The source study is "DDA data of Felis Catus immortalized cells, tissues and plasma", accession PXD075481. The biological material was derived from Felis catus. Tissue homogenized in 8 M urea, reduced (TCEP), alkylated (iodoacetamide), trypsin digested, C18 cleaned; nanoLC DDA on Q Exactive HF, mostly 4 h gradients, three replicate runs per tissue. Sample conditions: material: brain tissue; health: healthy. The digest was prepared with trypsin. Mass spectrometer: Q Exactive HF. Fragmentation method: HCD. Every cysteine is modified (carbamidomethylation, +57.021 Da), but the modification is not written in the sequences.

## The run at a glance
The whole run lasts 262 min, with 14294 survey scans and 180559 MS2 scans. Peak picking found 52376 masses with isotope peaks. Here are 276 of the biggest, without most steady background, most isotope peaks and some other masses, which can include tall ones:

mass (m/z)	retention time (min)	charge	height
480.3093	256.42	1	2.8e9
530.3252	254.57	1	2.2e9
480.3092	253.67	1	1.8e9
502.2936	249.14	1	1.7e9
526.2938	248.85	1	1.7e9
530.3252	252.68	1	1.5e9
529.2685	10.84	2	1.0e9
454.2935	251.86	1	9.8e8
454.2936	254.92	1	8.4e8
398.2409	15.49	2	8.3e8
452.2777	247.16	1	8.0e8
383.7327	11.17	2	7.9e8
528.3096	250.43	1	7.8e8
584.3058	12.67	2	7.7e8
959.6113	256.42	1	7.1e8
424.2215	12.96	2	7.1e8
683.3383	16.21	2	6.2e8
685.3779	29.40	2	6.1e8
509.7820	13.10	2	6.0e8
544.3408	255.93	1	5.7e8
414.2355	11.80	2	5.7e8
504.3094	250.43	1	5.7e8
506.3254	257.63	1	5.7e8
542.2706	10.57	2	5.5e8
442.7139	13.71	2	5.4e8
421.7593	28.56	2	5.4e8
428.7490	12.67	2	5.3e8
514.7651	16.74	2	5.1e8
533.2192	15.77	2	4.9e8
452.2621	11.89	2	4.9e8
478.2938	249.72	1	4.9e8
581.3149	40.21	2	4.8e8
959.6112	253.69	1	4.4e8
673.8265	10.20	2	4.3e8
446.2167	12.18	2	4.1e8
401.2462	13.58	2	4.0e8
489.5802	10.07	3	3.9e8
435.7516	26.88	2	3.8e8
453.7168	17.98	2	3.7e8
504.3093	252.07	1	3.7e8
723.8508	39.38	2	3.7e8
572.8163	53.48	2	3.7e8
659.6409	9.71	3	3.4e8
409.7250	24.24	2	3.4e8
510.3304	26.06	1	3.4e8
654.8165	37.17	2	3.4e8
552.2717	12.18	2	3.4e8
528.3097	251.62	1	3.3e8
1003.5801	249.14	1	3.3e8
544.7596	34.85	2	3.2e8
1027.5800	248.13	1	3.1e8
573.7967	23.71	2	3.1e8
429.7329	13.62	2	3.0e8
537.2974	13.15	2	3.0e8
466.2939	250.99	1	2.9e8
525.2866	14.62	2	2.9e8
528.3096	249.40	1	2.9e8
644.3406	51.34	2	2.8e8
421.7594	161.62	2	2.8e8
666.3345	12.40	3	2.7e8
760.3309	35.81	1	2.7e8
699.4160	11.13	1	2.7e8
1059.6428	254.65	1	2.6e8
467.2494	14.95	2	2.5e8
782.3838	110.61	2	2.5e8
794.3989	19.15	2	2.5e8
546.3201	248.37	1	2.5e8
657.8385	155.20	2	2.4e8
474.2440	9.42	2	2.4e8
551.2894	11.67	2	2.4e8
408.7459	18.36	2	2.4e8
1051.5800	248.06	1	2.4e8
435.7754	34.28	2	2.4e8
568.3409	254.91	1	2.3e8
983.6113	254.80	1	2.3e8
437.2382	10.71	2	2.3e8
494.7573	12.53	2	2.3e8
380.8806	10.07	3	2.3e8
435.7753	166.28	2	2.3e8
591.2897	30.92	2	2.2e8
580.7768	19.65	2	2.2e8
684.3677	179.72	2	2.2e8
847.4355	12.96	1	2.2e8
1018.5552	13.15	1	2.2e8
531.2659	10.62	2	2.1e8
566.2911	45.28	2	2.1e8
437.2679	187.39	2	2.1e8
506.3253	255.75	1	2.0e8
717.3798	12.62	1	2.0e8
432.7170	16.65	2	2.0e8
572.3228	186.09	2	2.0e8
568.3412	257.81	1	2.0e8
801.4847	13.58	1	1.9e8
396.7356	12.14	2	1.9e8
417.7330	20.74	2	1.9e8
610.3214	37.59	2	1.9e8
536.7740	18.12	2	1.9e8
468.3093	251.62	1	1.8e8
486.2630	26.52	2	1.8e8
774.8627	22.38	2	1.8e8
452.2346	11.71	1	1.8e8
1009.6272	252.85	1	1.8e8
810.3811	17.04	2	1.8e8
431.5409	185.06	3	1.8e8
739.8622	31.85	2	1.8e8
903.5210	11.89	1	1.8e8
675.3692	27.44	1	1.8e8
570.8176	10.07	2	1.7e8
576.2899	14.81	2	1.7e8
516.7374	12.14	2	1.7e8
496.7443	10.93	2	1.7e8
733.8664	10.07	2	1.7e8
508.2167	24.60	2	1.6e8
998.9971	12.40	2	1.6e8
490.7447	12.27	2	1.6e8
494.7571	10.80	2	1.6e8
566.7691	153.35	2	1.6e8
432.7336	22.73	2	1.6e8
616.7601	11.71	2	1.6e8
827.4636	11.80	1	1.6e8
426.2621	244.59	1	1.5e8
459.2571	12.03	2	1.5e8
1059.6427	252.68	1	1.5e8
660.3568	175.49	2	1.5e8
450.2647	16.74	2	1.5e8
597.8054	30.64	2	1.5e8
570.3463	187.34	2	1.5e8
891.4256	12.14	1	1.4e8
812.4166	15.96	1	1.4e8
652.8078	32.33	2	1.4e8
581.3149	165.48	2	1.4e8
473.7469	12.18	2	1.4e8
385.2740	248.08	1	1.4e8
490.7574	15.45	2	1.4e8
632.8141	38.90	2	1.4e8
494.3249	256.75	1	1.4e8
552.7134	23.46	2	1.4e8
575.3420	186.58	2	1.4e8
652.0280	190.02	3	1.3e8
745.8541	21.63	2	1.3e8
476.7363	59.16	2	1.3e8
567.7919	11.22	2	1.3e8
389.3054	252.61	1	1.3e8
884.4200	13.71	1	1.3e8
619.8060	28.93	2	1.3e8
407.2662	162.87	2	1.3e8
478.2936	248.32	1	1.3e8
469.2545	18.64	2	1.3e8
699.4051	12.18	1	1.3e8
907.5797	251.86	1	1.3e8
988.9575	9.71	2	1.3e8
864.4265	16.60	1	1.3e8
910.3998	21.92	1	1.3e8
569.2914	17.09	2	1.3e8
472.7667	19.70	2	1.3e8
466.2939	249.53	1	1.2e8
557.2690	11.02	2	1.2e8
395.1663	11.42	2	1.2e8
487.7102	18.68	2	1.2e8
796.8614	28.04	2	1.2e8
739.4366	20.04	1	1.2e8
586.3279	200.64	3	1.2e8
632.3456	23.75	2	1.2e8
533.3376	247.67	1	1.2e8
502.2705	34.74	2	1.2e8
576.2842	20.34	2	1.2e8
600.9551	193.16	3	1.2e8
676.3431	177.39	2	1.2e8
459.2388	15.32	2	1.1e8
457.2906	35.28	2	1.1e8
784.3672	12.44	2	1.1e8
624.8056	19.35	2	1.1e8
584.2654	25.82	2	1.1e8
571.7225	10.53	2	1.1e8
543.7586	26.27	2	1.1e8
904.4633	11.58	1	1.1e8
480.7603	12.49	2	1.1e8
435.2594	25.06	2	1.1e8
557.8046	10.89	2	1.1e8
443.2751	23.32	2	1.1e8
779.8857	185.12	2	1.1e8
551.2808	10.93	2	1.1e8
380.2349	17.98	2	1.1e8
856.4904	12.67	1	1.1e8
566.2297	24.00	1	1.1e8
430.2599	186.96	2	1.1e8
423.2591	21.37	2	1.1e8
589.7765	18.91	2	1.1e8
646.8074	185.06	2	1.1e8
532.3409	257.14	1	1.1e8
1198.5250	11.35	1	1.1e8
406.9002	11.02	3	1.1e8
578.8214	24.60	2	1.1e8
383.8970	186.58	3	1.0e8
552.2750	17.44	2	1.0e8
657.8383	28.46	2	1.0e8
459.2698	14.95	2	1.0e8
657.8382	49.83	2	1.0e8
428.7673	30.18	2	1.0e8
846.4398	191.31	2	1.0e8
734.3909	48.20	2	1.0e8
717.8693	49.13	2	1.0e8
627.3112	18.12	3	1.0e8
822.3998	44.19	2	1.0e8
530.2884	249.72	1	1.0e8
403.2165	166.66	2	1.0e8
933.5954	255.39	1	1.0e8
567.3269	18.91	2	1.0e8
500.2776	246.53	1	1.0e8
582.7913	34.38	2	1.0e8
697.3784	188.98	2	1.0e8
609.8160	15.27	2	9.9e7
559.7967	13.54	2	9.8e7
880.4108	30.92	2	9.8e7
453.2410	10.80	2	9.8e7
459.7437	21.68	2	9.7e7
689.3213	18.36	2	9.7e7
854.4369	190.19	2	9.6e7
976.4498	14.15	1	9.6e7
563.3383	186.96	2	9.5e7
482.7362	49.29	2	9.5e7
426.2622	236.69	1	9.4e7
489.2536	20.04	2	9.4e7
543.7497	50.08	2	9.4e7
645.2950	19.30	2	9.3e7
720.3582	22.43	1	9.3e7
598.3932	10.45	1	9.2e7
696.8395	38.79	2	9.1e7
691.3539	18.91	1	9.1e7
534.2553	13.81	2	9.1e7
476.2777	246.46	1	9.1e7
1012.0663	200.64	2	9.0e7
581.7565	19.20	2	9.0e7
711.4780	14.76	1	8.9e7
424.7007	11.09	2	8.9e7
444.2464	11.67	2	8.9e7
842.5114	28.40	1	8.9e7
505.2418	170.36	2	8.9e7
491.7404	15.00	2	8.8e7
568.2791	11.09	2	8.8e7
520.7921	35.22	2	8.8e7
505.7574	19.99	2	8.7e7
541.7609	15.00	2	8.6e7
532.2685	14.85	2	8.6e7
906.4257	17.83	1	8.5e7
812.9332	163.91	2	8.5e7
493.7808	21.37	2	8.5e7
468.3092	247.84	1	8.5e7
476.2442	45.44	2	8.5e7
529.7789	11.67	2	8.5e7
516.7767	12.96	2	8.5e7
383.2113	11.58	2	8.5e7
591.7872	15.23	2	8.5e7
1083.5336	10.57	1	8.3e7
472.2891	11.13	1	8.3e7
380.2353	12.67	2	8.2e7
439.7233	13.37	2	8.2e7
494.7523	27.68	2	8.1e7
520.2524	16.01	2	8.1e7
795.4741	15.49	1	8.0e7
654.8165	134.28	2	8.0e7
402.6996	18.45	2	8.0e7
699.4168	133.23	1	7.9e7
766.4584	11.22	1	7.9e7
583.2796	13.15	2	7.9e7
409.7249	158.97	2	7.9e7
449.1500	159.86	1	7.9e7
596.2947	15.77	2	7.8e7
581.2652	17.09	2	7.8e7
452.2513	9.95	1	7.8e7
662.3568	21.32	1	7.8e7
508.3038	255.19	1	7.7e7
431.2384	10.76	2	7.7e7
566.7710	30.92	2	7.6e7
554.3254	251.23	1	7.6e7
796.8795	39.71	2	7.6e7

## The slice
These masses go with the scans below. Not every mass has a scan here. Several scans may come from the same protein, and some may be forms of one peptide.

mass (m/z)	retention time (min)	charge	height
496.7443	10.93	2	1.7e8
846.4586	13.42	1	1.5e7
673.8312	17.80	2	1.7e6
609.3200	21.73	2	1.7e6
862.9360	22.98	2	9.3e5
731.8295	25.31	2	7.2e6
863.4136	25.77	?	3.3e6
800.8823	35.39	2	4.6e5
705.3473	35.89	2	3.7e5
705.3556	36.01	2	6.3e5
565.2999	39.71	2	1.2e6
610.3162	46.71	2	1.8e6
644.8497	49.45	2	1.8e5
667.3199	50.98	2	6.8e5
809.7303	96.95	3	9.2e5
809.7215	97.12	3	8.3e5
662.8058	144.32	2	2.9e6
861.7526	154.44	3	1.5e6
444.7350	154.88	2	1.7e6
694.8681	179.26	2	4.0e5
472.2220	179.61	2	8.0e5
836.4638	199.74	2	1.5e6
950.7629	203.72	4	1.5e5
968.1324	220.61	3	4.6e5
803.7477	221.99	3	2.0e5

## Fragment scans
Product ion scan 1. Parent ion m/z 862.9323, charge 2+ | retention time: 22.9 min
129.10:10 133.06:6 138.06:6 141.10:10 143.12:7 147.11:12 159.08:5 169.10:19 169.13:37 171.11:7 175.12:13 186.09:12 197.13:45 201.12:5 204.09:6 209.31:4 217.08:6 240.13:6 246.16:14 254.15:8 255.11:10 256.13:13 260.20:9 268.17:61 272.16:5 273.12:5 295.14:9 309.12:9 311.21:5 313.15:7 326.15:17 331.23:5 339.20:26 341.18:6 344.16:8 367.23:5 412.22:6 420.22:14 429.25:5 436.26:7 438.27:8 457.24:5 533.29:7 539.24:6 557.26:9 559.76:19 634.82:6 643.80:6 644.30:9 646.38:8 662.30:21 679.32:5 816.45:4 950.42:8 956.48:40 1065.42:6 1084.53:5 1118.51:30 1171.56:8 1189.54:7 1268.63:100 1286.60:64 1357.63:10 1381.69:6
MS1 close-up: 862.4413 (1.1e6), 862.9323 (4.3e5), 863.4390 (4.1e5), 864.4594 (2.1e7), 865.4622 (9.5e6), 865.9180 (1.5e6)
Assignments:
y1: 175.12
b2: 186.09
internal SAL-H2O: 254.15
b3-H2O: 255.11
internal PAS: 256.13
internal SAL: 272.16
b3: 273.12
internal PSQ-H2O: 295.14
internal PSQ: 313.15
b4-H2O: 326.15
b4: 344.16
a5: 429.25
b5: 457.24
y13 2+: 634.82
y10: 956.48
y11: 1084.53
y12: 1171.56
y13: 1268.63
y14: 1381.69
Candidates, best first:
1. GQSALPSQPASTSGPSPR (confidence 0.90)
Protein: J domain-containing protein (DNAJB6, A0ABI7VRL3)
Likely co-fragmented peptide: AVPVAPAPASPGSSDSSAR (2+, m/z 862.43): b2 171.11, y2 246.16, b3 268.17, b4 367.23, y4 420.22, b5 438.27, y10 950.42, y12 1118.51, y13 1189.54, y14 1286.60, y15 1357.63

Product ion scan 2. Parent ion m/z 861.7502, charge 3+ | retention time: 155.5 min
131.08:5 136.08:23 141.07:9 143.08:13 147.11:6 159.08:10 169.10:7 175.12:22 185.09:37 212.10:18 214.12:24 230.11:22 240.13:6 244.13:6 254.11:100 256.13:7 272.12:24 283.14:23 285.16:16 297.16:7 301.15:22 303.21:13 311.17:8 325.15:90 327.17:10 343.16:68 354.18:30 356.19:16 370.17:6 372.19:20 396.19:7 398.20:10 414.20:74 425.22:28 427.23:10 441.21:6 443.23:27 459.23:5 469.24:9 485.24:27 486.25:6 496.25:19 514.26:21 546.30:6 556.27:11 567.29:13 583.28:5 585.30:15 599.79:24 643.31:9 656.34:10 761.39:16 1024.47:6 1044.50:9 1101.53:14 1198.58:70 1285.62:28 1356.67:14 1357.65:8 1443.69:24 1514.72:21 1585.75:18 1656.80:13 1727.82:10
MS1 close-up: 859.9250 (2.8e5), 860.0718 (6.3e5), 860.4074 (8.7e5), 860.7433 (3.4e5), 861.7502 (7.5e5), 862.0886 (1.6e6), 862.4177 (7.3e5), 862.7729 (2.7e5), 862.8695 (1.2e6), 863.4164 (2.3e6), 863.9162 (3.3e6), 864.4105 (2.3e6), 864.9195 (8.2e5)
Assignments:
internal AS-CO: 131.08
internal AS-H2O: 141.07
internal AA: 143.08
internal AS: 159.08
y1: 175.12
b2: 185.09
internal GPG: 212.10
internal AAA: 214.12
internal ASA: 230.11
a3: 244.13
b3-H2O: 254.11
internal ASP: 256.13
b3: 272.12
internal AAAA: 285.16
internal ASAA: 301.15
y2: 303.21
b4-H2O: 325.15
b4: 343.16
internal GGEK: 372.19
b5-H2O: 396.19
b5: 414.20
b6: 485.24
y5: 546.30
b7: 556.27
y13 2+: 599.79
b8: 643.31
y8: 761.39
y12: 1101.53
y13: 1198.58
y14: 1285.62
y16: 1443.69
y17: 1514.72
y18: 1585.75
y19: 1656.80
y20: 1727.82
Candidates, best first:
1. (+42.01)-AASAAAASAAAAAAASASPGPGEGSAGGEKR (confidence 0.99)
Protein: Tripartite motif containing 28 (TRIM28, A0ABI8APN6)

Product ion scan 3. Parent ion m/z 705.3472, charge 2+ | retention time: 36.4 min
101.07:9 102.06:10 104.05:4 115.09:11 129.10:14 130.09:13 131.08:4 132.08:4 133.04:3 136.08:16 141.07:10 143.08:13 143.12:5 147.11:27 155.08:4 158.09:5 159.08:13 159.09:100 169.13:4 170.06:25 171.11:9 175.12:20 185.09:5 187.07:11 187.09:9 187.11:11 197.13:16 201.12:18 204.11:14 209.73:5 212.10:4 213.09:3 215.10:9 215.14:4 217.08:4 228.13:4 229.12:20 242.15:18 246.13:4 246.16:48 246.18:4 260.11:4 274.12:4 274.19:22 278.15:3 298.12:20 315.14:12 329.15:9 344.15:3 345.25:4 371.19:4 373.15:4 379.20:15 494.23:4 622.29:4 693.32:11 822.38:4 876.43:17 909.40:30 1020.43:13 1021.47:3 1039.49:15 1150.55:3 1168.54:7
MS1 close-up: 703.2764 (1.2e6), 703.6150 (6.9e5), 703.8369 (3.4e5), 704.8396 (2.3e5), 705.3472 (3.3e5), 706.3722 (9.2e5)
Assignments:
immonium E: 102.06
a2: 115.09
y1-H2O: 129.10
y1-NH3: 130.09
immonium Y: 136.08
b2: 143.08
y1: 147.11
b3: 242.15
y2: 246.18
internal EDV: 344.15
y3: 345.25
b4: 371.19
y8: 876.43
y9: 1039.49
y10: 1168.54
Candidates, best first:
1. AAVEYGTEEDVVK (confidence 0.99)
Protein: Neurobeachin (NBEA, A0ABI7Z5N9)

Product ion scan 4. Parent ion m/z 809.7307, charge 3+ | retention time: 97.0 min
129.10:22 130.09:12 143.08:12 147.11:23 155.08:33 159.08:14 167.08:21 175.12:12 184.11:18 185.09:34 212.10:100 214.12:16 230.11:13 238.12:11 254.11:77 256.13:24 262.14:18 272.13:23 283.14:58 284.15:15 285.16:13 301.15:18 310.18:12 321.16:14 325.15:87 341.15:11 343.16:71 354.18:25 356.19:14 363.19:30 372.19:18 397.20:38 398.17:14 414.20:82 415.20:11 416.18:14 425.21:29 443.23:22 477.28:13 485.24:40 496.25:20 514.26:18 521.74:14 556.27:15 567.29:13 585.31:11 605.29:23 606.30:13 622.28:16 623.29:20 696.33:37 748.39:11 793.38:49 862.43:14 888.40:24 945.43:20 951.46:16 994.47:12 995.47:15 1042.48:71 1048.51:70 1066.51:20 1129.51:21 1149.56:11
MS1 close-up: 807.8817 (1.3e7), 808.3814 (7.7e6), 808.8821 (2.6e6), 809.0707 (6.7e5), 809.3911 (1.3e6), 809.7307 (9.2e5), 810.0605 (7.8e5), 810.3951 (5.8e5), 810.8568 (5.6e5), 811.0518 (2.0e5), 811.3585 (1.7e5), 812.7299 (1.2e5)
Compared with scan 2, the neutral mass is about 156.06 Da lighter. Recurring here: scan 2's b2, b3, b4, b5, b6 and b7.
Assignments:
y1-H2O: 129.10
y1-NH3: 130.09
internal AA: 143.08
y1: 147.11
internal PG: 155.08
internal AS: 159.08
b2-H2O: 167.08
b2: 185.09
internal GPG: 212.10
internal AAA: 214.12
internal ASA: 230.11
internal ASP-H2O: 238.12
b3-H2O: 254.11
internal ASP: 256.13
b3: 272.13
internal AAAA: 285.16
internal ASAA: 301.15
b4-H2O: 325.15
internal GPGE: 341.15
b4: 343.16
y4-H2O: 372.19
b5: 414.20
y5-H2O: 443.23
b6: 485.24
y12 2+: 521.74
b7: 556.27
y7: 605.29
b9-H2O: 696.33
y10: 888.40
y11: 945.43
y12: 1042.48
y13: 1129.51
Candidates, best first:
1. (+42.01)-AASAAAASAAAAAAASASPGPGEGSAGGEK (confidence 0.90)
Protein: Tripartite motif containing 28 (TRIM28, A0ABI8APN6)

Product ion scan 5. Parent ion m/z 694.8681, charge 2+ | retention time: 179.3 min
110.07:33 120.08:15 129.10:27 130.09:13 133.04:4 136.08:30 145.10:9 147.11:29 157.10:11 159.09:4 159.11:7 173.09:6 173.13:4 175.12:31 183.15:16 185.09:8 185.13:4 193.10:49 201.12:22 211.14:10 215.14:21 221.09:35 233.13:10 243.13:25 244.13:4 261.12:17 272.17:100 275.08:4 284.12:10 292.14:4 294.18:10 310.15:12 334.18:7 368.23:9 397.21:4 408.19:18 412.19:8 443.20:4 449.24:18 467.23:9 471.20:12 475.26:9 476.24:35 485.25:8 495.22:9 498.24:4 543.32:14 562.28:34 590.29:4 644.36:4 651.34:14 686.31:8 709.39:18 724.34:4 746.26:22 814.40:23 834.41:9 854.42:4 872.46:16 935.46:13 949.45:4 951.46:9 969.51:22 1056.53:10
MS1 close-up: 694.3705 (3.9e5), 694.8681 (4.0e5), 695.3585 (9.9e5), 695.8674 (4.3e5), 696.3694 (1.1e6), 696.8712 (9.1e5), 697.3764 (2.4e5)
Assignments:
a2: 129.10
b2: 157.10
y1: 175.12
b3: 244.13
y4: 475.26
y5: 590.29
y7: 834.41
y8: 935.46
Candidates, best first:
1. VGSPLTLMDAQTR (confidence 0.90)
Protein: Plakophilin 4 (PKP4, A0ABI7YIQ3)
Likely co-fragmented peptide: GYISPYFINTSK (2+, m/z 695.36): y1 147.11, b2 221.09, b3 334.18, y4 449.24, y6 709.39, y9 1056.53

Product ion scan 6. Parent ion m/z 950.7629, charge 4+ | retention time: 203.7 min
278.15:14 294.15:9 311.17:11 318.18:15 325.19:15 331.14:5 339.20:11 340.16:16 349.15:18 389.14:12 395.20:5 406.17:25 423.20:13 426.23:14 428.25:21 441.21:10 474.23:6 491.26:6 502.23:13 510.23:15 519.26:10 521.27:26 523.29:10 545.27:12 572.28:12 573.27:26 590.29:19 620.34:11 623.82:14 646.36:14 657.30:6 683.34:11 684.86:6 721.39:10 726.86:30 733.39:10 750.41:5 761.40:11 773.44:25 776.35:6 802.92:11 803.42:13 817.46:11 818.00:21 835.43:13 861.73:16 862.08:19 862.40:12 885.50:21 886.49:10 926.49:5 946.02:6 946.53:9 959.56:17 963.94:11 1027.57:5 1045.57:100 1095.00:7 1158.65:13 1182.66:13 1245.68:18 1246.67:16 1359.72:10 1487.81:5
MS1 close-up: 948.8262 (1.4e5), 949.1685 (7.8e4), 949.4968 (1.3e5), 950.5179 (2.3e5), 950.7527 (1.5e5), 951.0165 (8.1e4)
Assignments:
y2: 278.15
internal APAA: 311.17
internal FGL: 318.18
internal PLN: 325.19
b3-H2O: 331.14
internal PLQ: 339.20
internal PNQ: 340.16
b3: 349.15
b4-NH3: 389.14
b4: 406.17
internal PLNT: 426.23
internal LNTV: 428.25
internal PNQT: 441.21
a5: 491.26
b5-NH3: 502.23
b5: 519.26
y5: 521.27
y10 2+: 523.29
b6-H2O: 572.28
b6-NH3: 573.27
b6: 590.29
y6: 620.34
internal PLQVHA: 646.36
y7: 721.39
y8: 835.43
b18 2+: 886.49
b19-NH3 2+: 926.49
prec-NH3 4+: 946.02
y10-H2O: 1027.57
y10: 1045.57
y11: 1158.65
y12: 1245.68
y14: 1487.81
Candidates, best first:
1. NSFGLAPAAPLQVHAPLSPNQTVEISLPLNTVGSVMK via the M+2 peak (confidence 0.55)
2. NSFGLAPAAPLQVHAPLSPN(+0.98)QTVEISLPLNTVGSVMK via the M+1 peak (confidence 0.25)
3. NSFGLAPAAPLQVHAPLSPNQ(+0.98)TVEISLPLNTVGSVMK via the M+1 peak (confidence 0.05)
Protein: a variant or close relative of AP complex subunit beta (AP2B1, A0ABI7YT77)

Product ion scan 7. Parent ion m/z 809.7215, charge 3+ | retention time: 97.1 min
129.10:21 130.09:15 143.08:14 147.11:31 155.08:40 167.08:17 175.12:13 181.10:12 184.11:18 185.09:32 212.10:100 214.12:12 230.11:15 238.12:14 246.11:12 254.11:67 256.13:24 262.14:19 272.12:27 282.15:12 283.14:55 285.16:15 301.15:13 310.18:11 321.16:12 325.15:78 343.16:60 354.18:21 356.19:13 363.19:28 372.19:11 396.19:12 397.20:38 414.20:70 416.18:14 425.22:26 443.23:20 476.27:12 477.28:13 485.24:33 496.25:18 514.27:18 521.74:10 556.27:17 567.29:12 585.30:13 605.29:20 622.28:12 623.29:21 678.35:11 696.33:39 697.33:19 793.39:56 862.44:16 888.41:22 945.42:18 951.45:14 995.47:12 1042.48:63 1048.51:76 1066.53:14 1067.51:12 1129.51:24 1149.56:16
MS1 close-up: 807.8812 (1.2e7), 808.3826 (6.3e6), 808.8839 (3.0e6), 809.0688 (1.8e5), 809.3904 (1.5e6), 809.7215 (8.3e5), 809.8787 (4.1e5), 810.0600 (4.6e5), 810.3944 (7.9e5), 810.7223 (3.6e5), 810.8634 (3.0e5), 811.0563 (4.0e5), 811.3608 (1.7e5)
The same precursor as scan 4 and at about the same time. Recurring here: that scan's b7, y1, y7, y10, y11, y12, y12 2+ and y13.
Assignments:
y1-H2O: 129.10
y1-NH3: 130.09
internal AA: 143.08
y1: 147.11
internal PG: 155.08
b2-H2O: 167.08
b2: 185.09
internal GPG: 212.10
internal AAA: 214.12
internal ASA: 230.11
internal ASP-H2O: 238.12
internal SAS: 246.11
b3-H2O: 254.11
internal ASP: 256.13
b3: 272.12
internal AAAA: 285.16
internal ASAA: 301.15
b4-H2O: 325.15
b4: 343.16
y4-H2O: 372.19
b5-H2O: 396.19
b5: 414.20
y5-H2O: 443.23
b6: 485.24
y12 2+: 521.74
b7: 556.27
y7: 605.29
b9-H2O: 696.33
y10: 888.41
y11: 945.42
y12: 1042.48
y13: 1129.51
Candidates, best first:
1. (+42.01)-AASAAAASAAAAAAASASPGPGEGSAGGEK (confidence 0.90)
Protein: Tripartite motif containing 28 (TRIM28, A0ABI8APN6)

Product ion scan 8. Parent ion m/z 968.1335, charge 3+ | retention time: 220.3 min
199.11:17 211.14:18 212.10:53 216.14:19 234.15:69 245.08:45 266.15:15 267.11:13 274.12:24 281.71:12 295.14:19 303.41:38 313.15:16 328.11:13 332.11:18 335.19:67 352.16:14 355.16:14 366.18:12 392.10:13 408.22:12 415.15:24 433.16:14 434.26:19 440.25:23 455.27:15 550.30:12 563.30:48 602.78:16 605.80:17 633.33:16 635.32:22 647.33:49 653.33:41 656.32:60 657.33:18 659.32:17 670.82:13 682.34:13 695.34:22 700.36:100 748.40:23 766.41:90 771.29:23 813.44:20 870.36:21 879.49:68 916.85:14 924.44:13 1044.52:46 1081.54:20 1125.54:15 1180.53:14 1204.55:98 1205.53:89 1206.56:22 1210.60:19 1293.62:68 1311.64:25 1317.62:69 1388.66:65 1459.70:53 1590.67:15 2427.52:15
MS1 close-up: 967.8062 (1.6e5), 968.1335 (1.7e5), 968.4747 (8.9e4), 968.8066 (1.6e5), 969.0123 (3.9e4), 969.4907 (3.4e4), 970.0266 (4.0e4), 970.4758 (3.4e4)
Assignments:
b2: 211.14
internal PGG: 212.10
y2-H2O: 216.14
y2: 234.15
internal DE: 245.08
internal HE: 267.11
internal IC: 274.12
internal PGGT: 313.15
internal SDE: 332.11
y3: 335.19
internal HEV: 366.18
internal CCA: 392.10
b5-H2O: 408.22
internal SDET: 433.16
y4: 434.26
y5: 563.30
y10 2+: 602.78
y11 2+: 659.32
y6-H2O: 682.34
y6: 700.36
b9-H2O: 748.40
b9: 766.41
y7: 813.44
b10: 879.49
y9: 1044.52
b12: 1081.54
y10: 1204.55
b13: 1210.60
b14-H2O: 1293.62
b14: 1311.64
y11: 1317.62
y12: 1388.66
y13: 1459.70
Candidates, best first:
1. LPGGTGPSVLSDETMAAICCALHEVTSK via the M+1 peak (confidence 0.95)
Protein: Plakophilin 4 (PKP4, A0ABI7YIQ3)

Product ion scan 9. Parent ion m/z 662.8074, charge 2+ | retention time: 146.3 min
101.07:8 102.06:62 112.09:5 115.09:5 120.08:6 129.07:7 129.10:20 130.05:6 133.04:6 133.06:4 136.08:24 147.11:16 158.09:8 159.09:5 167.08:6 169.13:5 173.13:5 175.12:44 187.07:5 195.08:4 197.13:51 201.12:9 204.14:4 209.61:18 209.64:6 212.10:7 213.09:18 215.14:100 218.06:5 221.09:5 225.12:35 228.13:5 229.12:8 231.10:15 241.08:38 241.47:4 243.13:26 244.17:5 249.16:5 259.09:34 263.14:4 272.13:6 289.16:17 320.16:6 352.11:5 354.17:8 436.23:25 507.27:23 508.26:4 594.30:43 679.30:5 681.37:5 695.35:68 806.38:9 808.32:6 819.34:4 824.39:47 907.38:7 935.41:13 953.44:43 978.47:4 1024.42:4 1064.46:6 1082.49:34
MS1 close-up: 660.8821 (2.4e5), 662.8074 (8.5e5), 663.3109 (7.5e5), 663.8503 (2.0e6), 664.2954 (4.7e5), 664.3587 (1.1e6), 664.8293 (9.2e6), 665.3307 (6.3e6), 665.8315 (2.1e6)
Assignments:
a1: 102.06
immonium R-NH3: 112.09
immonium F: 120.08
y1-NH3: 158.09
y1: 175.12
internal ET-H2O: 213.09
a2: 215.14
b2-H2O: 225.12
internal ET: 231.10
internal EE-H2O: 241.08
b2: 243.13
internal EE: 259.09
y2-NH3: 272.13
y2: 289.16
b3-H2O: 354.17
y3: 436.23
y4: 507.27
y5: 594.30
y6: 695.35
y7-H2O: 806.38
y7: 824.39
y8-H2O: 935.41
y8: 953.44
y9-H2O: 1064.46
y9: 1082.49
Candidates, best first:
1. ELEEETSAFNR (confidence 0.99)
Protein: Septin-type G domain-containing protein (SEPTIN8, A0ABI7ZPY4)

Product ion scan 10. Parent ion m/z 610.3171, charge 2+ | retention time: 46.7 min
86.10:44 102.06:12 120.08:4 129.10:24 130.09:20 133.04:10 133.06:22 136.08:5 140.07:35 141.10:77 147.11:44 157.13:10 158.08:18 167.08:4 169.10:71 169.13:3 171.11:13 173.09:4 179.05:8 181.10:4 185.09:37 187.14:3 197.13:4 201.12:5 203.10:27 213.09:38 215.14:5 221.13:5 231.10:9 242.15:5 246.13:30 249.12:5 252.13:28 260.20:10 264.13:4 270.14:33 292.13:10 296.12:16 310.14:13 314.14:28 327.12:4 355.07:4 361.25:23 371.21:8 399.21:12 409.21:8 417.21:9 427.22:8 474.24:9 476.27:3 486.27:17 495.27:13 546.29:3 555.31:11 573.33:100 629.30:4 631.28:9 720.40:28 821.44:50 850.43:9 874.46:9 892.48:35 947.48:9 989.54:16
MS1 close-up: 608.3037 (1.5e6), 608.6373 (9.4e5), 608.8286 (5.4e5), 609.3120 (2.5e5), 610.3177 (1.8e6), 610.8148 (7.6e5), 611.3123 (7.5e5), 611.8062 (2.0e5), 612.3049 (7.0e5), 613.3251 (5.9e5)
Assignments:
immonium L/I: 86.10
a1: 102.06
immonium F: 120.08
y1-H2O: 129.10
y1-NH3: 130.09
internal PA-CO: 141.10
y1: 147.11
internal PA: 169.10
internal AT: 173.09
internal TI-CO: 187.14
internal TI-H2O: 197.13
a2: 203.10
b2-H2O: 213.09
internal TI: 215.14
internal TF-CO: 221.13
b2: 231.10
internal TF: 249.12
internal TPA-H2O: 252.13
y2: 260.20
internal TPA: 270.14
internal PDT-H2O: 296.12
b3-H2O: 310.14
internal PDT: 314.14
y3: 361.25
internal PATF: 417.21
internal PDTI: 427.22
y4: 476.27
y9-H2O 2+: 486.27
y9 2+: 495.27
y5-H2O: 555.31
y5: 573.33
b6-H2O: 629.30
y6: 720.40
y7: 821.44
y8-H2O: 874.46
y8: 892.48
Candidates, best first:
1. ETPATFPDTIK (confidence 0.99)
Protein: Neurobeachin (NBEA, A0ABI7Z5N9)

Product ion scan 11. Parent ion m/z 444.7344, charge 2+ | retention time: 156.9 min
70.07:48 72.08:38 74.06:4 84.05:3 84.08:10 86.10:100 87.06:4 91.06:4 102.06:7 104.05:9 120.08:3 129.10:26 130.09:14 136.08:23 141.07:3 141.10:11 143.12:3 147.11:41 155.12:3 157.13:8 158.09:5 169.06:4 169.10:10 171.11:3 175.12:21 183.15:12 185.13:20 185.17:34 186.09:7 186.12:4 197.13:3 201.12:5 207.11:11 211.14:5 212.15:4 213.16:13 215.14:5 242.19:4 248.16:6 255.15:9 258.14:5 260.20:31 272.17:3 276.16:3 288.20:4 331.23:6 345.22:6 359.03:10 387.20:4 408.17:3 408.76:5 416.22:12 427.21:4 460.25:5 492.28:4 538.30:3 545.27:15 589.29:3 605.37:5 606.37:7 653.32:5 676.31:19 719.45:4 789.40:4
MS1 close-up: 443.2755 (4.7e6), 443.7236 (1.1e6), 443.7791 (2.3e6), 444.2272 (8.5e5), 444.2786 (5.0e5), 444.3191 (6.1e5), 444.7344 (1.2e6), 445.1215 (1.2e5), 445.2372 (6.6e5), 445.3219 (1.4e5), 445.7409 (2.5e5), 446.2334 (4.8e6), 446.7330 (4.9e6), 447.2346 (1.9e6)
Assignments:
immonium P: 70.07
immonium V: 72.08
immonium E-H2O: 84.05
immonium L/I: 86.10
immonium E: 102.06
immonium M: 104.05
y1-NH3: 158.09
y1: 175.12
a2: 185.17
b2: 213.16
y2-NH3: 255.15
y2: 272.17
y4: 416.22
y5: 545.27
y6: 676.31
y7: 789.40
Candidates, best first:
1. VLMEGSPR (confidence 0.99)
Protein: Probable proton-coupled zinc antiporter SLC30A3 (SLC30A3, A0ABI7X853)

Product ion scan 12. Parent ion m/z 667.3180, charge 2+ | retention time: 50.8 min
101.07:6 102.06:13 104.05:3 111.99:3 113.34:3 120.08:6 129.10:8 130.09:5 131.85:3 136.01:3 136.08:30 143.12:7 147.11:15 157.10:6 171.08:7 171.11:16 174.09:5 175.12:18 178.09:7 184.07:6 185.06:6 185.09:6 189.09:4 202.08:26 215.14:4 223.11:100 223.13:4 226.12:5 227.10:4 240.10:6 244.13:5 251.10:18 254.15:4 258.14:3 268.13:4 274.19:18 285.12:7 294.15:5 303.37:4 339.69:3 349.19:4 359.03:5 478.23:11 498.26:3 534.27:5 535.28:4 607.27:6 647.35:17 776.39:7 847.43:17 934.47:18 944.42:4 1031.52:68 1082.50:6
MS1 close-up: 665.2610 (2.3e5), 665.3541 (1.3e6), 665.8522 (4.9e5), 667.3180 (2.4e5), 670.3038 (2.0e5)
Assignments:
immonium E: 102.06
immonium M: 104.05
a2: 174.09
y1: 175.12
b2-H2O: 184.07
b2-NH3: 185.06
b2: 202.08
y2: 274.19
b3-H2O: 285.12
internal PSAEL: 498.26
y4: 534.27
y5: 647.35
y6: 776.39
y7: 847.43
y8: 934.47
y9: 1031.52
Candidates, best first:
1. NSTPSAELMEVR (confidence 0.99)
Protein: Neurobeachin (NBEA, A0ABI7Z5N9)

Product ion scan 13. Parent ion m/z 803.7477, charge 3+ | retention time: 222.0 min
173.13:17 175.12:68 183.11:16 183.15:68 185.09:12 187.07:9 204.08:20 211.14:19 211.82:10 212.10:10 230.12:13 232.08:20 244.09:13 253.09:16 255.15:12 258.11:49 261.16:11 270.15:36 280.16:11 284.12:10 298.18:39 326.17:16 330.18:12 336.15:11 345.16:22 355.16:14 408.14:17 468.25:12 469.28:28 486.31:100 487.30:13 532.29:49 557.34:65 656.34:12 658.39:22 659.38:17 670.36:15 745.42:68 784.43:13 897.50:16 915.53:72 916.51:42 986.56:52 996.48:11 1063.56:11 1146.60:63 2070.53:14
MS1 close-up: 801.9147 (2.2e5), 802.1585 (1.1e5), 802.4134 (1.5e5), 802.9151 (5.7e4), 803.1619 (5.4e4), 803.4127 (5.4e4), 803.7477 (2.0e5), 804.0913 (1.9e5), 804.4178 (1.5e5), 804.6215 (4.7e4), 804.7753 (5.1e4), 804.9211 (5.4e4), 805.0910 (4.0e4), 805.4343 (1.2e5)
Assignments:
y1: 175.12
internal PI-CO: 183.15
internal AD: 187.07
internal CA-CO: 204.08
internal PI: 211.14
a3: 230.12
internal CA: 232.08
b3: 258.11
internal FL: 261.16
internal TAP: 270.15
internal PIS-H2O: 280.16
internal ADP: 284.12
internal PIS: 298.18
internal DPI: 326.17
internal ICA: 345.16
b4: 355.16
b5: 468.25
y4-NH3: 469.28
y4: 486.31
y5: 557.34
b7: 656.34
y6: 658.39
internal PISTFL: 659.38
y7: 745.42
y8-H2O: 784.43
y9-H2O: 897.50
y9: 915.53
y10: 986.56
b10: 1063.56
y11: 1146.60
Candidates, best first:
1. AADPISTFLFSICALGSTAPTLR (confidence 0.99)
Protein: Probable proton-coupled zinc antiporter SLC30A3 (SLC30A3, A0ABI7X853)

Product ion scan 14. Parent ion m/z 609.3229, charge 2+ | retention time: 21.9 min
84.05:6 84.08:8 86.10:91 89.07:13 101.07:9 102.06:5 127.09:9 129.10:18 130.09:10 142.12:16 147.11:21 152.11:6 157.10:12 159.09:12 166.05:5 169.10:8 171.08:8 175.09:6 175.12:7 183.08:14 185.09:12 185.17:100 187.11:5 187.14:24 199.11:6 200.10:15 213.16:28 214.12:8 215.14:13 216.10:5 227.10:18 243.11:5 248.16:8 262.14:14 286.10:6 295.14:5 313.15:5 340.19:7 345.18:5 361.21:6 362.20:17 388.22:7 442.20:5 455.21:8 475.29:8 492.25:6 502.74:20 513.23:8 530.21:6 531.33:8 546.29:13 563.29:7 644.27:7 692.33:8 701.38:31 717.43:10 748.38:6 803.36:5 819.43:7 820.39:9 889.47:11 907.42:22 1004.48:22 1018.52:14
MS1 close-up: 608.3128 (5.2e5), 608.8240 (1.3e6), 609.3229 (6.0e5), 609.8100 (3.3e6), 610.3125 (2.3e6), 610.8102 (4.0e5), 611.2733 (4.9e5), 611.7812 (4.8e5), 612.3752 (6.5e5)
Assignments:
immonium E-H2O: 84.05
immonium K-NH3: 84.08
immonium L/I: 86.10
immonium E: 102.06
y1-H2O: 129.10
y1-NH3: 130.09
y1: 147.11
internal VS-H2O: 169.10
a2: 185.17
internal VS: 187.11
internal PE-CO: 199.11
b2: 213.16
internal NT: 216.10
internal PE: 227.10
y2: 248.16
internal PEI: 340.19
y3-NH3: 345.18
y3: 362.20
internal DPEI: 455.21
y4: 475.29
y6: 701.38
y9: 1004.48
Candidates, best first:
1. LVSTDPEINTK via the M+1 peak (confidence 0.85)
Protein: Nuclear migration protein nudC (NUDC, A0ABI8A7A7)

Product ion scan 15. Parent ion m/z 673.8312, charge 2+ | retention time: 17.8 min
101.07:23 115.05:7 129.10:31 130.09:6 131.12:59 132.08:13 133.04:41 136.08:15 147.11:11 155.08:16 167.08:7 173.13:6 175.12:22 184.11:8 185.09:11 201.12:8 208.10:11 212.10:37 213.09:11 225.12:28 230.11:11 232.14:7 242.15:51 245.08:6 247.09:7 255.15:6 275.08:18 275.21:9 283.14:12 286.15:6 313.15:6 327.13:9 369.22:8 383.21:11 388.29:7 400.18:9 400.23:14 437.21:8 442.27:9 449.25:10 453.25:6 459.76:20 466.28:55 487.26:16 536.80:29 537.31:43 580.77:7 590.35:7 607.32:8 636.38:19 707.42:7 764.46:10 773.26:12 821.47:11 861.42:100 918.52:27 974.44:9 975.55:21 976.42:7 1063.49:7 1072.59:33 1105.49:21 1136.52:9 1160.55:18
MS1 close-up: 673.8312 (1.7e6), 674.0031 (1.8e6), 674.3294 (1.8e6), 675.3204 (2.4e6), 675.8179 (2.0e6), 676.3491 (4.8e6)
Assignments:
b2: 115.05
immonium C(cam): 133.04
y1: 175.12
internal GPG: 212.10
a3: 247.09
y2-NH3: 255.15
b3: 275.08
internal PGGA: 283.14
y3: 369.22
internal PGPGGA: 437.21
y4-NH3: 449.25
internal PGGAVA: 453.25
y10 2+: 459.76
y4: 466.28
y12 2+: 536.80
y5: 537.31
y6: 636.38
y7: 707.42
y9: 821.47
y10: 918.52
y11: 975.55
y12: 1072.59
Candidates, best first:
1. GGCPGPGGAVAPPPR (confidence 0.99)
Protein: Phosphatidate cytidylyltransferase (CDS1, A0ABI7ZXT1)
Likely co-fragmented peptide: IQSTQTVTPNDEDSDIKK (3+, m/z 673.67): y1 147.11, b2 242.15, y2 275.21, y3 388.29, y5 590.35, y9 1063.49, y10 1160.55

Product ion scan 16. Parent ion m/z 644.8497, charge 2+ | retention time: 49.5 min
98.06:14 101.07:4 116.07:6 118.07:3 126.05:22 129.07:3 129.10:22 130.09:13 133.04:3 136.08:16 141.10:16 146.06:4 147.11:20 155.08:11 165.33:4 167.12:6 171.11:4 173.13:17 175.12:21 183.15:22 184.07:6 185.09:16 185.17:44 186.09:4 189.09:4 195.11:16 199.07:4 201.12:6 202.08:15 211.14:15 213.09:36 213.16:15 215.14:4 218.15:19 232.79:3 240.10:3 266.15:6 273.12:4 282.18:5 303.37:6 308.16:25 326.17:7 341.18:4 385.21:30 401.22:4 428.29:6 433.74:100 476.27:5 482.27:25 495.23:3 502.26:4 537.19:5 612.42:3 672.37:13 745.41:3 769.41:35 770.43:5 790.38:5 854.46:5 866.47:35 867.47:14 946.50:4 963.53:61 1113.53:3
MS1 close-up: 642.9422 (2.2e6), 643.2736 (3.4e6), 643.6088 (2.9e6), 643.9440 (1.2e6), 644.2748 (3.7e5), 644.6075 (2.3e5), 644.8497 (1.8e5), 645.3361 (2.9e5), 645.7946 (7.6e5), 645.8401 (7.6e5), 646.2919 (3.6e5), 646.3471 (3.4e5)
Assignments:
internal PG: 155.08
internal PP-CO: 167.12
internal GL: 171.11
y1: 175.12
internal PL-CO: 183.15
a2: 185.09
internal PP: 195.11
internal PL: 211.14
b2: 213.09
internal LT: 215.14
b3-H2O: 308.16
b3: 326.17
y7 2+: 385.21
y3: 401.22
y8 2+: 433.74
y9 2+: 482.27
y4: 502.26
y6: 672.37
y7: 769.41
y8: 866.47
y9-NH3: 946.50
y9: 963.53
Candidates, best first:
1. DPLPPPGLTPER (confidence 0.99)
Protein: Probable proton-coupled zinc antiporter SLC30A3 (SLC30A3, A0ABI7X853)

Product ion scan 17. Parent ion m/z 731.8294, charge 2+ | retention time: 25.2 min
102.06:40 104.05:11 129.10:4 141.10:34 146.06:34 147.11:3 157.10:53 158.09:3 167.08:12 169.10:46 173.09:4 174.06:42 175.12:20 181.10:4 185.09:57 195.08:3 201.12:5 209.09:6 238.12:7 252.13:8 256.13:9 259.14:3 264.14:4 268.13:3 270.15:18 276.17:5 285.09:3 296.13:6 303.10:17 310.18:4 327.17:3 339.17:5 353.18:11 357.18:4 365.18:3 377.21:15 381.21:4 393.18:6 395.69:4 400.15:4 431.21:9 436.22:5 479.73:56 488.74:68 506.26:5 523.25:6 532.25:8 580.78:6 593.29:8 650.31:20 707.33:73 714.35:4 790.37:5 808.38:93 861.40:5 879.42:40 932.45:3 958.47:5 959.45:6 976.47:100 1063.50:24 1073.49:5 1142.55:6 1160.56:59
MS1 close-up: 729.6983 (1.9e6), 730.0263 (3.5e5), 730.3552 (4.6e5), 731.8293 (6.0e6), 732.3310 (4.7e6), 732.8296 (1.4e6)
Assignments:
immonium E: 102.06
immonium M: 104.05
internal PA-CO: 141.10
a1: 146.06
internal PS-CO: 157.10
y1-NH3: 158.09
internal PS-H2O: 167.08
internal PA: 169.10
internal AT: 173.09
b1: 174.06
y1: 175.12
internal PS: 185.09
internal SPA-H2O: 238.12
internal PAT-H2O: 252.13
internal SPA: 256.13
y2-NH3: 259.14
internal PAT: 270.15
y2: 276.17
b2-H2O: 285.09
b2: 303.10
internal PATG: 327.17
internal PSPA: 353.18
internal SPAT: 357.18
y3: 377.21
y8-H2O 2+: 395.69
b3: 400.15
y9-H2O 2+: 431.21
y10-H2O 2+: 479.73
y10 2+: 488.74
y4: 506.26
y11-H2O 2+: 523.25
y11 2+: 532.25
y12 2+: 580.78
y5: 593.29
y6: 650.31
y7: 707.33
y8-H2O: 790.37
y8: 808.38
y9-H2O: 861.40
y9: 879.42
y10-H2O: 958.47
y10-NH3: 959.45
y10: 976.47
y11: 1063.50
y12-H2O: 1142.55
y12: 1160.56
Candidates, best first:
1. (+42.01)-MEPSPATGGSETTR (confidence 0.99)
Protein: Probable proton-coupled zinc antiporter SLC30A3 (SLC30A3, A0ABI7X853)

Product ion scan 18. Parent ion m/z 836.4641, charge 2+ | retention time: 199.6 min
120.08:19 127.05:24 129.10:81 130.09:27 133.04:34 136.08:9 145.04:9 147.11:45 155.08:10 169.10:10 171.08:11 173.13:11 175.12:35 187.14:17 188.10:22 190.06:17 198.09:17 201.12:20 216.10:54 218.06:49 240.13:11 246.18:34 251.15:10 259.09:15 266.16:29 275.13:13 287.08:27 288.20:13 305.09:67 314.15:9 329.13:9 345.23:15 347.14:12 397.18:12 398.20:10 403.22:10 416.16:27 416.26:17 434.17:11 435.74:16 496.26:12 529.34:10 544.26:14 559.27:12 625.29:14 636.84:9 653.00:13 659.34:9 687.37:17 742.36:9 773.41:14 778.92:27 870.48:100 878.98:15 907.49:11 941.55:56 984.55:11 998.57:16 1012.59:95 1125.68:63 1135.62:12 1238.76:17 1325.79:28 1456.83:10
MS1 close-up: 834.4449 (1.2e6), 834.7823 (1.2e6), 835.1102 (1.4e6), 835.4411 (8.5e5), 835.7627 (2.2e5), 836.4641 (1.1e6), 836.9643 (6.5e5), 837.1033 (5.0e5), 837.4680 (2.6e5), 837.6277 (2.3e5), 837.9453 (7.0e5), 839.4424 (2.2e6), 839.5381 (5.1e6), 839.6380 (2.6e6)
Assignments:
y1: 175.12
a2: 188.10
b2-H2O: 198.09
b2: 216.10
y2: 288.20
b3-H2O: 329.13
y3: 345.23
b3: 347.14
b4-H2O: 416.16
y4: 416.26
b4: 434.17
y5: 529.34
y9: 941.55
y10: 1012.59
y11: 1125.68
y12: 1238.76
y13: 1325.79
y14: 1456.83
Candidates, best first:
1. NTMSLLAANNLLAGLR (confidence 0.99)
Protein: Glyoxylate and hydroxypyruvate reductase (GRHPR, A0ABI7WNE2)

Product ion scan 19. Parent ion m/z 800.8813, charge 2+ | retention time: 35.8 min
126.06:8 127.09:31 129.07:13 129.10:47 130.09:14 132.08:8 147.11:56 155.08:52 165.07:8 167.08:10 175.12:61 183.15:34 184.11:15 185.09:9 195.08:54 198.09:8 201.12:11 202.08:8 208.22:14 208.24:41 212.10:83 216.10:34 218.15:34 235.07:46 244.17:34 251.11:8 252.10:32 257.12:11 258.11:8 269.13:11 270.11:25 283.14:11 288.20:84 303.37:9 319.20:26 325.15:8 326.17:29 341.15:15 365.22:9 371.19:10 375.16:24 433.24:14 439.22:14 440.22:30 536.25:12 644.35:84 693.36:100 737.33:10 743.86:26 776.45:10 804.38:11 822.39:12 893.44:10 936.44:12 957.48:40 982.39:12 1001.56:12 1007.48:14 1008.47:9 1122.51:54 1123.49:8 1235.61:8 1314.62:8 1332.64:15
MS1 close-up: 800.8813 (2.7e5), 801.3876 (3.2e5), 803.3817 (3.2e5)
Assignments:
y1-H2O: 129.10
y1-NH3: 130.09
y1: 147.11
a2: 184.11
b2-NH3: 195.08
y2-NH3: 201.12
b2: 212.10
y2: 218.15
b3-H2O: 251.11
b3-NH3: 252.10
b3: 269.13
y3: 319.20
internal PLD: 326.17
internal NEP: 341.15
internal PGPL: 365.22
y4: 433.24
y6: 693.36
y14 2+: 743.86
y7: 822.39
y8: 936.44
y9: 1007.48
y10: 1122.51
y12: 1332.64
Candidates, best first:
1. NPGPLDANEPYNTAK (confidence 0.99)
Protein: Lipoyl synthase, mitochondrial (LIAS, A0ABI7YHY5)

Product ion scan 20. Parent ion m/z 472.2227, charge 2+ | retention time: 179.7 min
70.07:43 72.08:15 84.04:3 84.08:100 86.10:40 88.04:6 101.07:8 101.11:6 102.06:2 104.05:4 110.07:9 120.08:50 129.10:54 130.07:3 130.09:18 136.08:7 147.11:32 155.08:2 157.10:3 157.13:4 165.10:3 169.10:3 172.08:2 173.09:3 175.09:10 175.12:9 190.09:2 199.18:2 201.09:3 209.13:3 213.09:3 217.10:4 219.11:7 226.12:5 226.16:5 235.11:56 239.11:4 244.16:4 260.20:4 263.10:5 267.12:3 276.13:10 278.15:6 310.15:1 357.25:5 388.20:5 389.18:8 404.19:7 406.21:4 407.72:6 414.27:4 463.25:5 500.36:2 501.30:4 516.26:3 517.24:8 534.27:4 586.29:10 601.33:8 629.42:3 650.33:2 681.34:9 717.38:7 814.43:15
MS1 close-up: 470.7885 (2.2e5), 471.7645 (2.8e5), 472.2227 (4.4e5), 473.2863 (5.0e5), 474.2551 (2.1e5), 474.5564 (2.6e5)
Assignments:
immonium Q-NH3: 84.04
immonium K-NH3: 84.08
a1: 88.04
immonium Q: 101.07
immonium K: 101.11
immonium M: 104.05
immonium F: 120.08
y1-H2O: 129.10
y1-NH3: 130.09
y1: 147.11
a2: 235.11
b2: 263.10
y2: 278.15
y3-H2O: 388.20
y3-NH3: 389.18
internal FQQ: 404.19
y3: 406.21
y4-H2O: 516.26
y4-NH3: 517.24
y4: 534.27
y5: 681.34
Candidates, best first:
1. DFFQQMK (confidence 0.85)
Protein: Glyoxylate and hydroxypyruvate reductase (GRHPR, A0ABI7WNE2)

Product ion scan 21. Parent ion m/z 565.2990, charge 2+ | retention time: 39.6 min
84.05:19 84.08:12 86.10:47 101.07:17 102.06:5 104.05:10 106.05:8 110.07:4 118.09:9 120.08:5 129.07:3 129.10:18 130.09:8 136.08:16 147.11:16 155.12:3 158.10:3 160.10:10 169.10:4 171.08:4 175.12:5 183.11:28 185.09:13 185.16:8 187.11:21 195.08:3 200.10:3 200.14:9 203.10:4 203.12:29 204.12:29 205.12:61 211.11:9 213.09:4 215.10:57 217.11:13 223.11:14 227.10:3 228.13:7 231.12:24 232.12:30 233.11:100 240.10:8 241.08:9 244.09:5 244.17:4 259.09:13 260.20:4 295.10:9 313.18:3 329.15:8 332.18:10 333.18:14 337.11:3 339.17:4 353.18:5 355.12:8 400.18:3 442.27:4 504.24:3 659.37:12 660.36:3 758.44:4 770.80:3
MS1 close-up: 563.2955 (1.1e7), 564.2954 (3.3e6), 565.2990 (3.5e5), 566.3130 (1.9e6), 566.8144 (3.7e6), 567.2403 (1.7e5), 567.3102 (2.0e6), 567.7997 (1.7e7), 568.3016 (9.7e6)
Assignments:
immonium E-H2O: 84.05
immonium K-NH3: 84.08
immonium L/I: 86.10
immonium Q: 101.07
a1: 102.06
y1-H2O: 129.10
y1-NH3: 130.09
y1: 147.11
b2-H2O: 241.08
b2: 259.09
y2: 260.20
y4-NH3: 442.27
y6: 659.37
y7: 758.44
Candidates, best first:
1. EELVAEQAIK (confidence 0.65)
2. EELVAEQALK (confidence 0.25)
Protein: Basic leucine zipper and W2 domains 1 (A0ABI7ZY11)

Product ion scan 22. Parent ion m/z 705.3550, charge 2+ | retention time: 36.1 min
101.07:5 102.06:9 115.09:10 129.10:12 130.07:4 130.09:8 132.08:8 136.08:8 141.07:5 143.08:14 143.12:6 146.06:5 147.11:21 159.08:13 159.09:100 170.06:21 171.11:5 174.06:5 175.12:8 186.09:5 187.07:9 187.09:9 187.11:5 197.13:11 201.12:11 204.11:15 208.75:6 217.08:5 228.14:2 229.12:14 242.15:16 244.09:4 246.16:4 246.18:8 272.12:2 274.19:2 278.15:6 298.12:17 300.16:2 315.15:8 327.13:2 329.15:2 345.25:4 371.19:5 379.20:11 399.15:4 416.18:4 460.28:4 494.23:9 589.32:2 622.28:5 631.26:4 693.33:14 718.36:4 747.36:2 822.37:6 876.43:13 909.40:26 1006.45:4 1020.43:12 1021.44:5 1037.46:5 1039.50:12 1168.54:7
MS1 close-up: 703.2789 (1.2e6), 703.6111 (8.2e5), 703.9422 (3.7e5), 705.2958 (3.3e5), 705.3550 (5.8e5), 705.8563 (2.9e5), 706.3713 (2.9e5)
Same precursor as scan 3 and at about the same time. Recurring here: scan 3's b3, b4, y1, y2, y3, y8, y9 and y10.
Assignments:
immonium E: 102.06
a2: 115.09
y1-H2O: 129.10
y1-NH3: 130.09
immonium Y: 136.08
b2: 143.08
y1: 147.11
b3: 242.15
y2: 246.18
internal AVE: 300.16
y3: 345.25
b4: 371.19
y4: 460.28
y5: 589.32
y6: 718.36
y8: 876.43
y9: 1039.50
y10: 1168.54
Candidates, best first:
1. AAVEYGTEEDVVK (confidence 0.90)
Protein: Neurobeachin (NBEA, A0ABI7Z5N9)

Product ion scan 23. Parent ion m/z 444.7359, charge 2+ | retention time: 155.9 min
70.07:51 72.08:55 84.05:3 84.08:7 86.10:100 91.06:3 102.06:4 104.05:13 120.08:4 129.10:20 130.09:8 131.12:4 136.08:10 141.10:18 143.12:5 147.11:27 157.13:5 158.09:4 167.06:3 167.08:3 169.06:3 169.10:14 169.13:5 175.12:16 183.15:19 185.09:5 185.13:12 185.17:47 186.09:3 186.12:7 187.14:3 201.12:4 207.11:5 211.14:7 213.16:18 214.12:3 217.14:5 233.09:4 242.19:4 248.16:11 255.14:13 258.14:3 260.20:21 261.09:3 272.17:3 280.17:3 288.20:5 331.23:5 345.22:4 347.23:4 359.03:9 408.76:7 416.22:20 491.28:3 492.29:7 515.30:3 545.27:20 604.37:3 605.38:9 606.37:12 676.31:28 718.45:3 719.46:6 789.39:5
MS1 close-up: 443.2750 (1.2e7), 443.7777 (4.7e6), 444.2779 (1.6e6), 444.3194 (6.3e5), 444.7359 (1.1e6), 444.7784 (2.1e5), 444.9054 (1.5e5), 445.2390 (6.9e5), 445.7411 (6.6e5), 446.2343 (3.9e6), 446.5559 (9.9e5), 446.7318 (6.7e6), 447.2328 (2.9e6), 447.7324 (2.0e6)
The same precursor as scan 11. The peaks in common include scan 11's b2, y1, y2, y4, y5, y6 and y7.
Assignments:
immonium P: 70.07
immonium V: 72.08
immonium E-H2O: 84.05
immonium L/I: 86.10
immonium E: 102.06
immonium M: 104.05
y1-NH3: 158.09
internal SP-H2O: 167.08
y1: 175.12
internal SP: 185.09
a2: 185.17
b2: 213.16
internal ME-CO: 233.09
y2-NH3: 255.14
internal ME: 261.09
y2: 272.17
y4: 416.22
y5: 545.27
y6: 676.31
y7: 789.39
Candidates, best first:
1. VLMEGSPR (confidence 0.99)
Protein: Probable proton-coupled zinc antiporter SLC30A3 (SLC30A3, A0ABI7X853)

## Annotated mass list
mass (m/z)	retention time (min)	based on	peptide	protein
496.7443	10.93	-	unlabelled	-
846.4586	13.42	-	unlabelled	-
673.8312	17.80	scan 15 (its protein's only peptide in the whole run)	GGCPGPGGAVAPPPR	CDS1 (rests on one peptide)
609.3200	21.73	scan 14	LVSTDPEINTK via the M+1 peak	NUDC
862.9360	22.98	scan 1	GQSALPSQPASTSGPSPR	DNAJB6
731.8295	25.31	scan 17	(+42.01)-MEPSPATGGSETTR	SLC30A3
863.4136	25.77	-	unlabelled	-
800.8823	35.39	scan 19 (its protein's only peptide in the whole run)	NPGPLDANEPYNTAK	LIAS (rests on one peptide)
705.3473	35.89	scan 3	AAVEYGTEEDVVK	NBEA
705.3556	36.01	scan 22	AAVEYGTEEDVVK	NBEA
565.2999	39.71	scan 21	EELVAEQAIK (I or L uncertain)	Basic leucine zipper and W2 domains 1 (A0ABI7ZY11)
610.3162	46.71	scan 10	ETPATFPDTIK	NBEA
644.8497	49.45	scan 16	DPLPPPGLTPER	SLC30A3
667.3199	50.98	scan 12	NSTPSAELMEVR	NBEA
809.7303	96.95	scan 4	(+42.01)-AASAAAASAAAAAAASASPGPGEGSAGGEK	TRIM28
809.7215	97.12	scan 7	(+42.01)-AASAAAASAAAAAAASASPGPGEGSAGGEK	TRIM28
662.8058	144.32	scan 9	ELEEETSAFNR	SEPTIN8
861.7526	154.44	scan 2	(+42.01)-AASAAAASAAAAAAASASPGPGEGSAGGEKR	TRIM28
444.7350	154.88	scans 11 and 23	VLMEGSPR	SLC30A3
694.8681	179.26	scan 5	VGSPLTLMDAQTR	PKP4
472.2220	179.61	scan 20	DFFQQMK	GRHPR
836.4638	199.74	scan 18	NTMSLLAANNLLAGLR	GRHPR
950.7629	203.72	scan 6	NSFGLAPAAPLQVHAPLSPNQTVEISLPLNTVGSVMK via the M+2 peak (uncertain)	a variant or close relative of AP2B1
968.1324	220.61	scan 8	LPGGTGPSVLSDETMAAICCALHEVTSK via the M+1 peak	PKP4
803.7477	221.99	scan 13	AADPISTFLFSICALGSTAPTLR	SLC30A3

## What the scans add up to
- Scans 2, 4 and 7: 2 peptides of Tripartite motif containing 28 (TRIM28, A0ABI8APN6). These scans cover residues 2-32 of its 833 residues.
- Scans 3, 10, 12 and 22: 3 peptides of Neurobeachin (NBEA, A0ABI7Z5N9). These scans cover residues 856-867, 1645-1655 and 2099-2111 of its 2969 residues.
- Scans 5 and 8: 2 peptides of Plakophilin 4 (PKP4, A0ABI7YIQ3). These scans cover residues 313-325 and 922-949 of its 1193 residues.
- Scans 11, 13, 16, 17 and 23: 4 peptides of Probable proton-coupled zinc antiporter SLC30A3 (SLC30A3, A0ABI7X853). These scans cover residues 1-14, 58-69, 264-286 and 291-298 of its 388 residues.
- Scans 18 and 20: 2 peptides of Glyoxylate and hydroxypyruvate reductase (GRHPR, A0ABI7WNE2). These scans cover residues 327-333 and 401-416 of its 426 residues.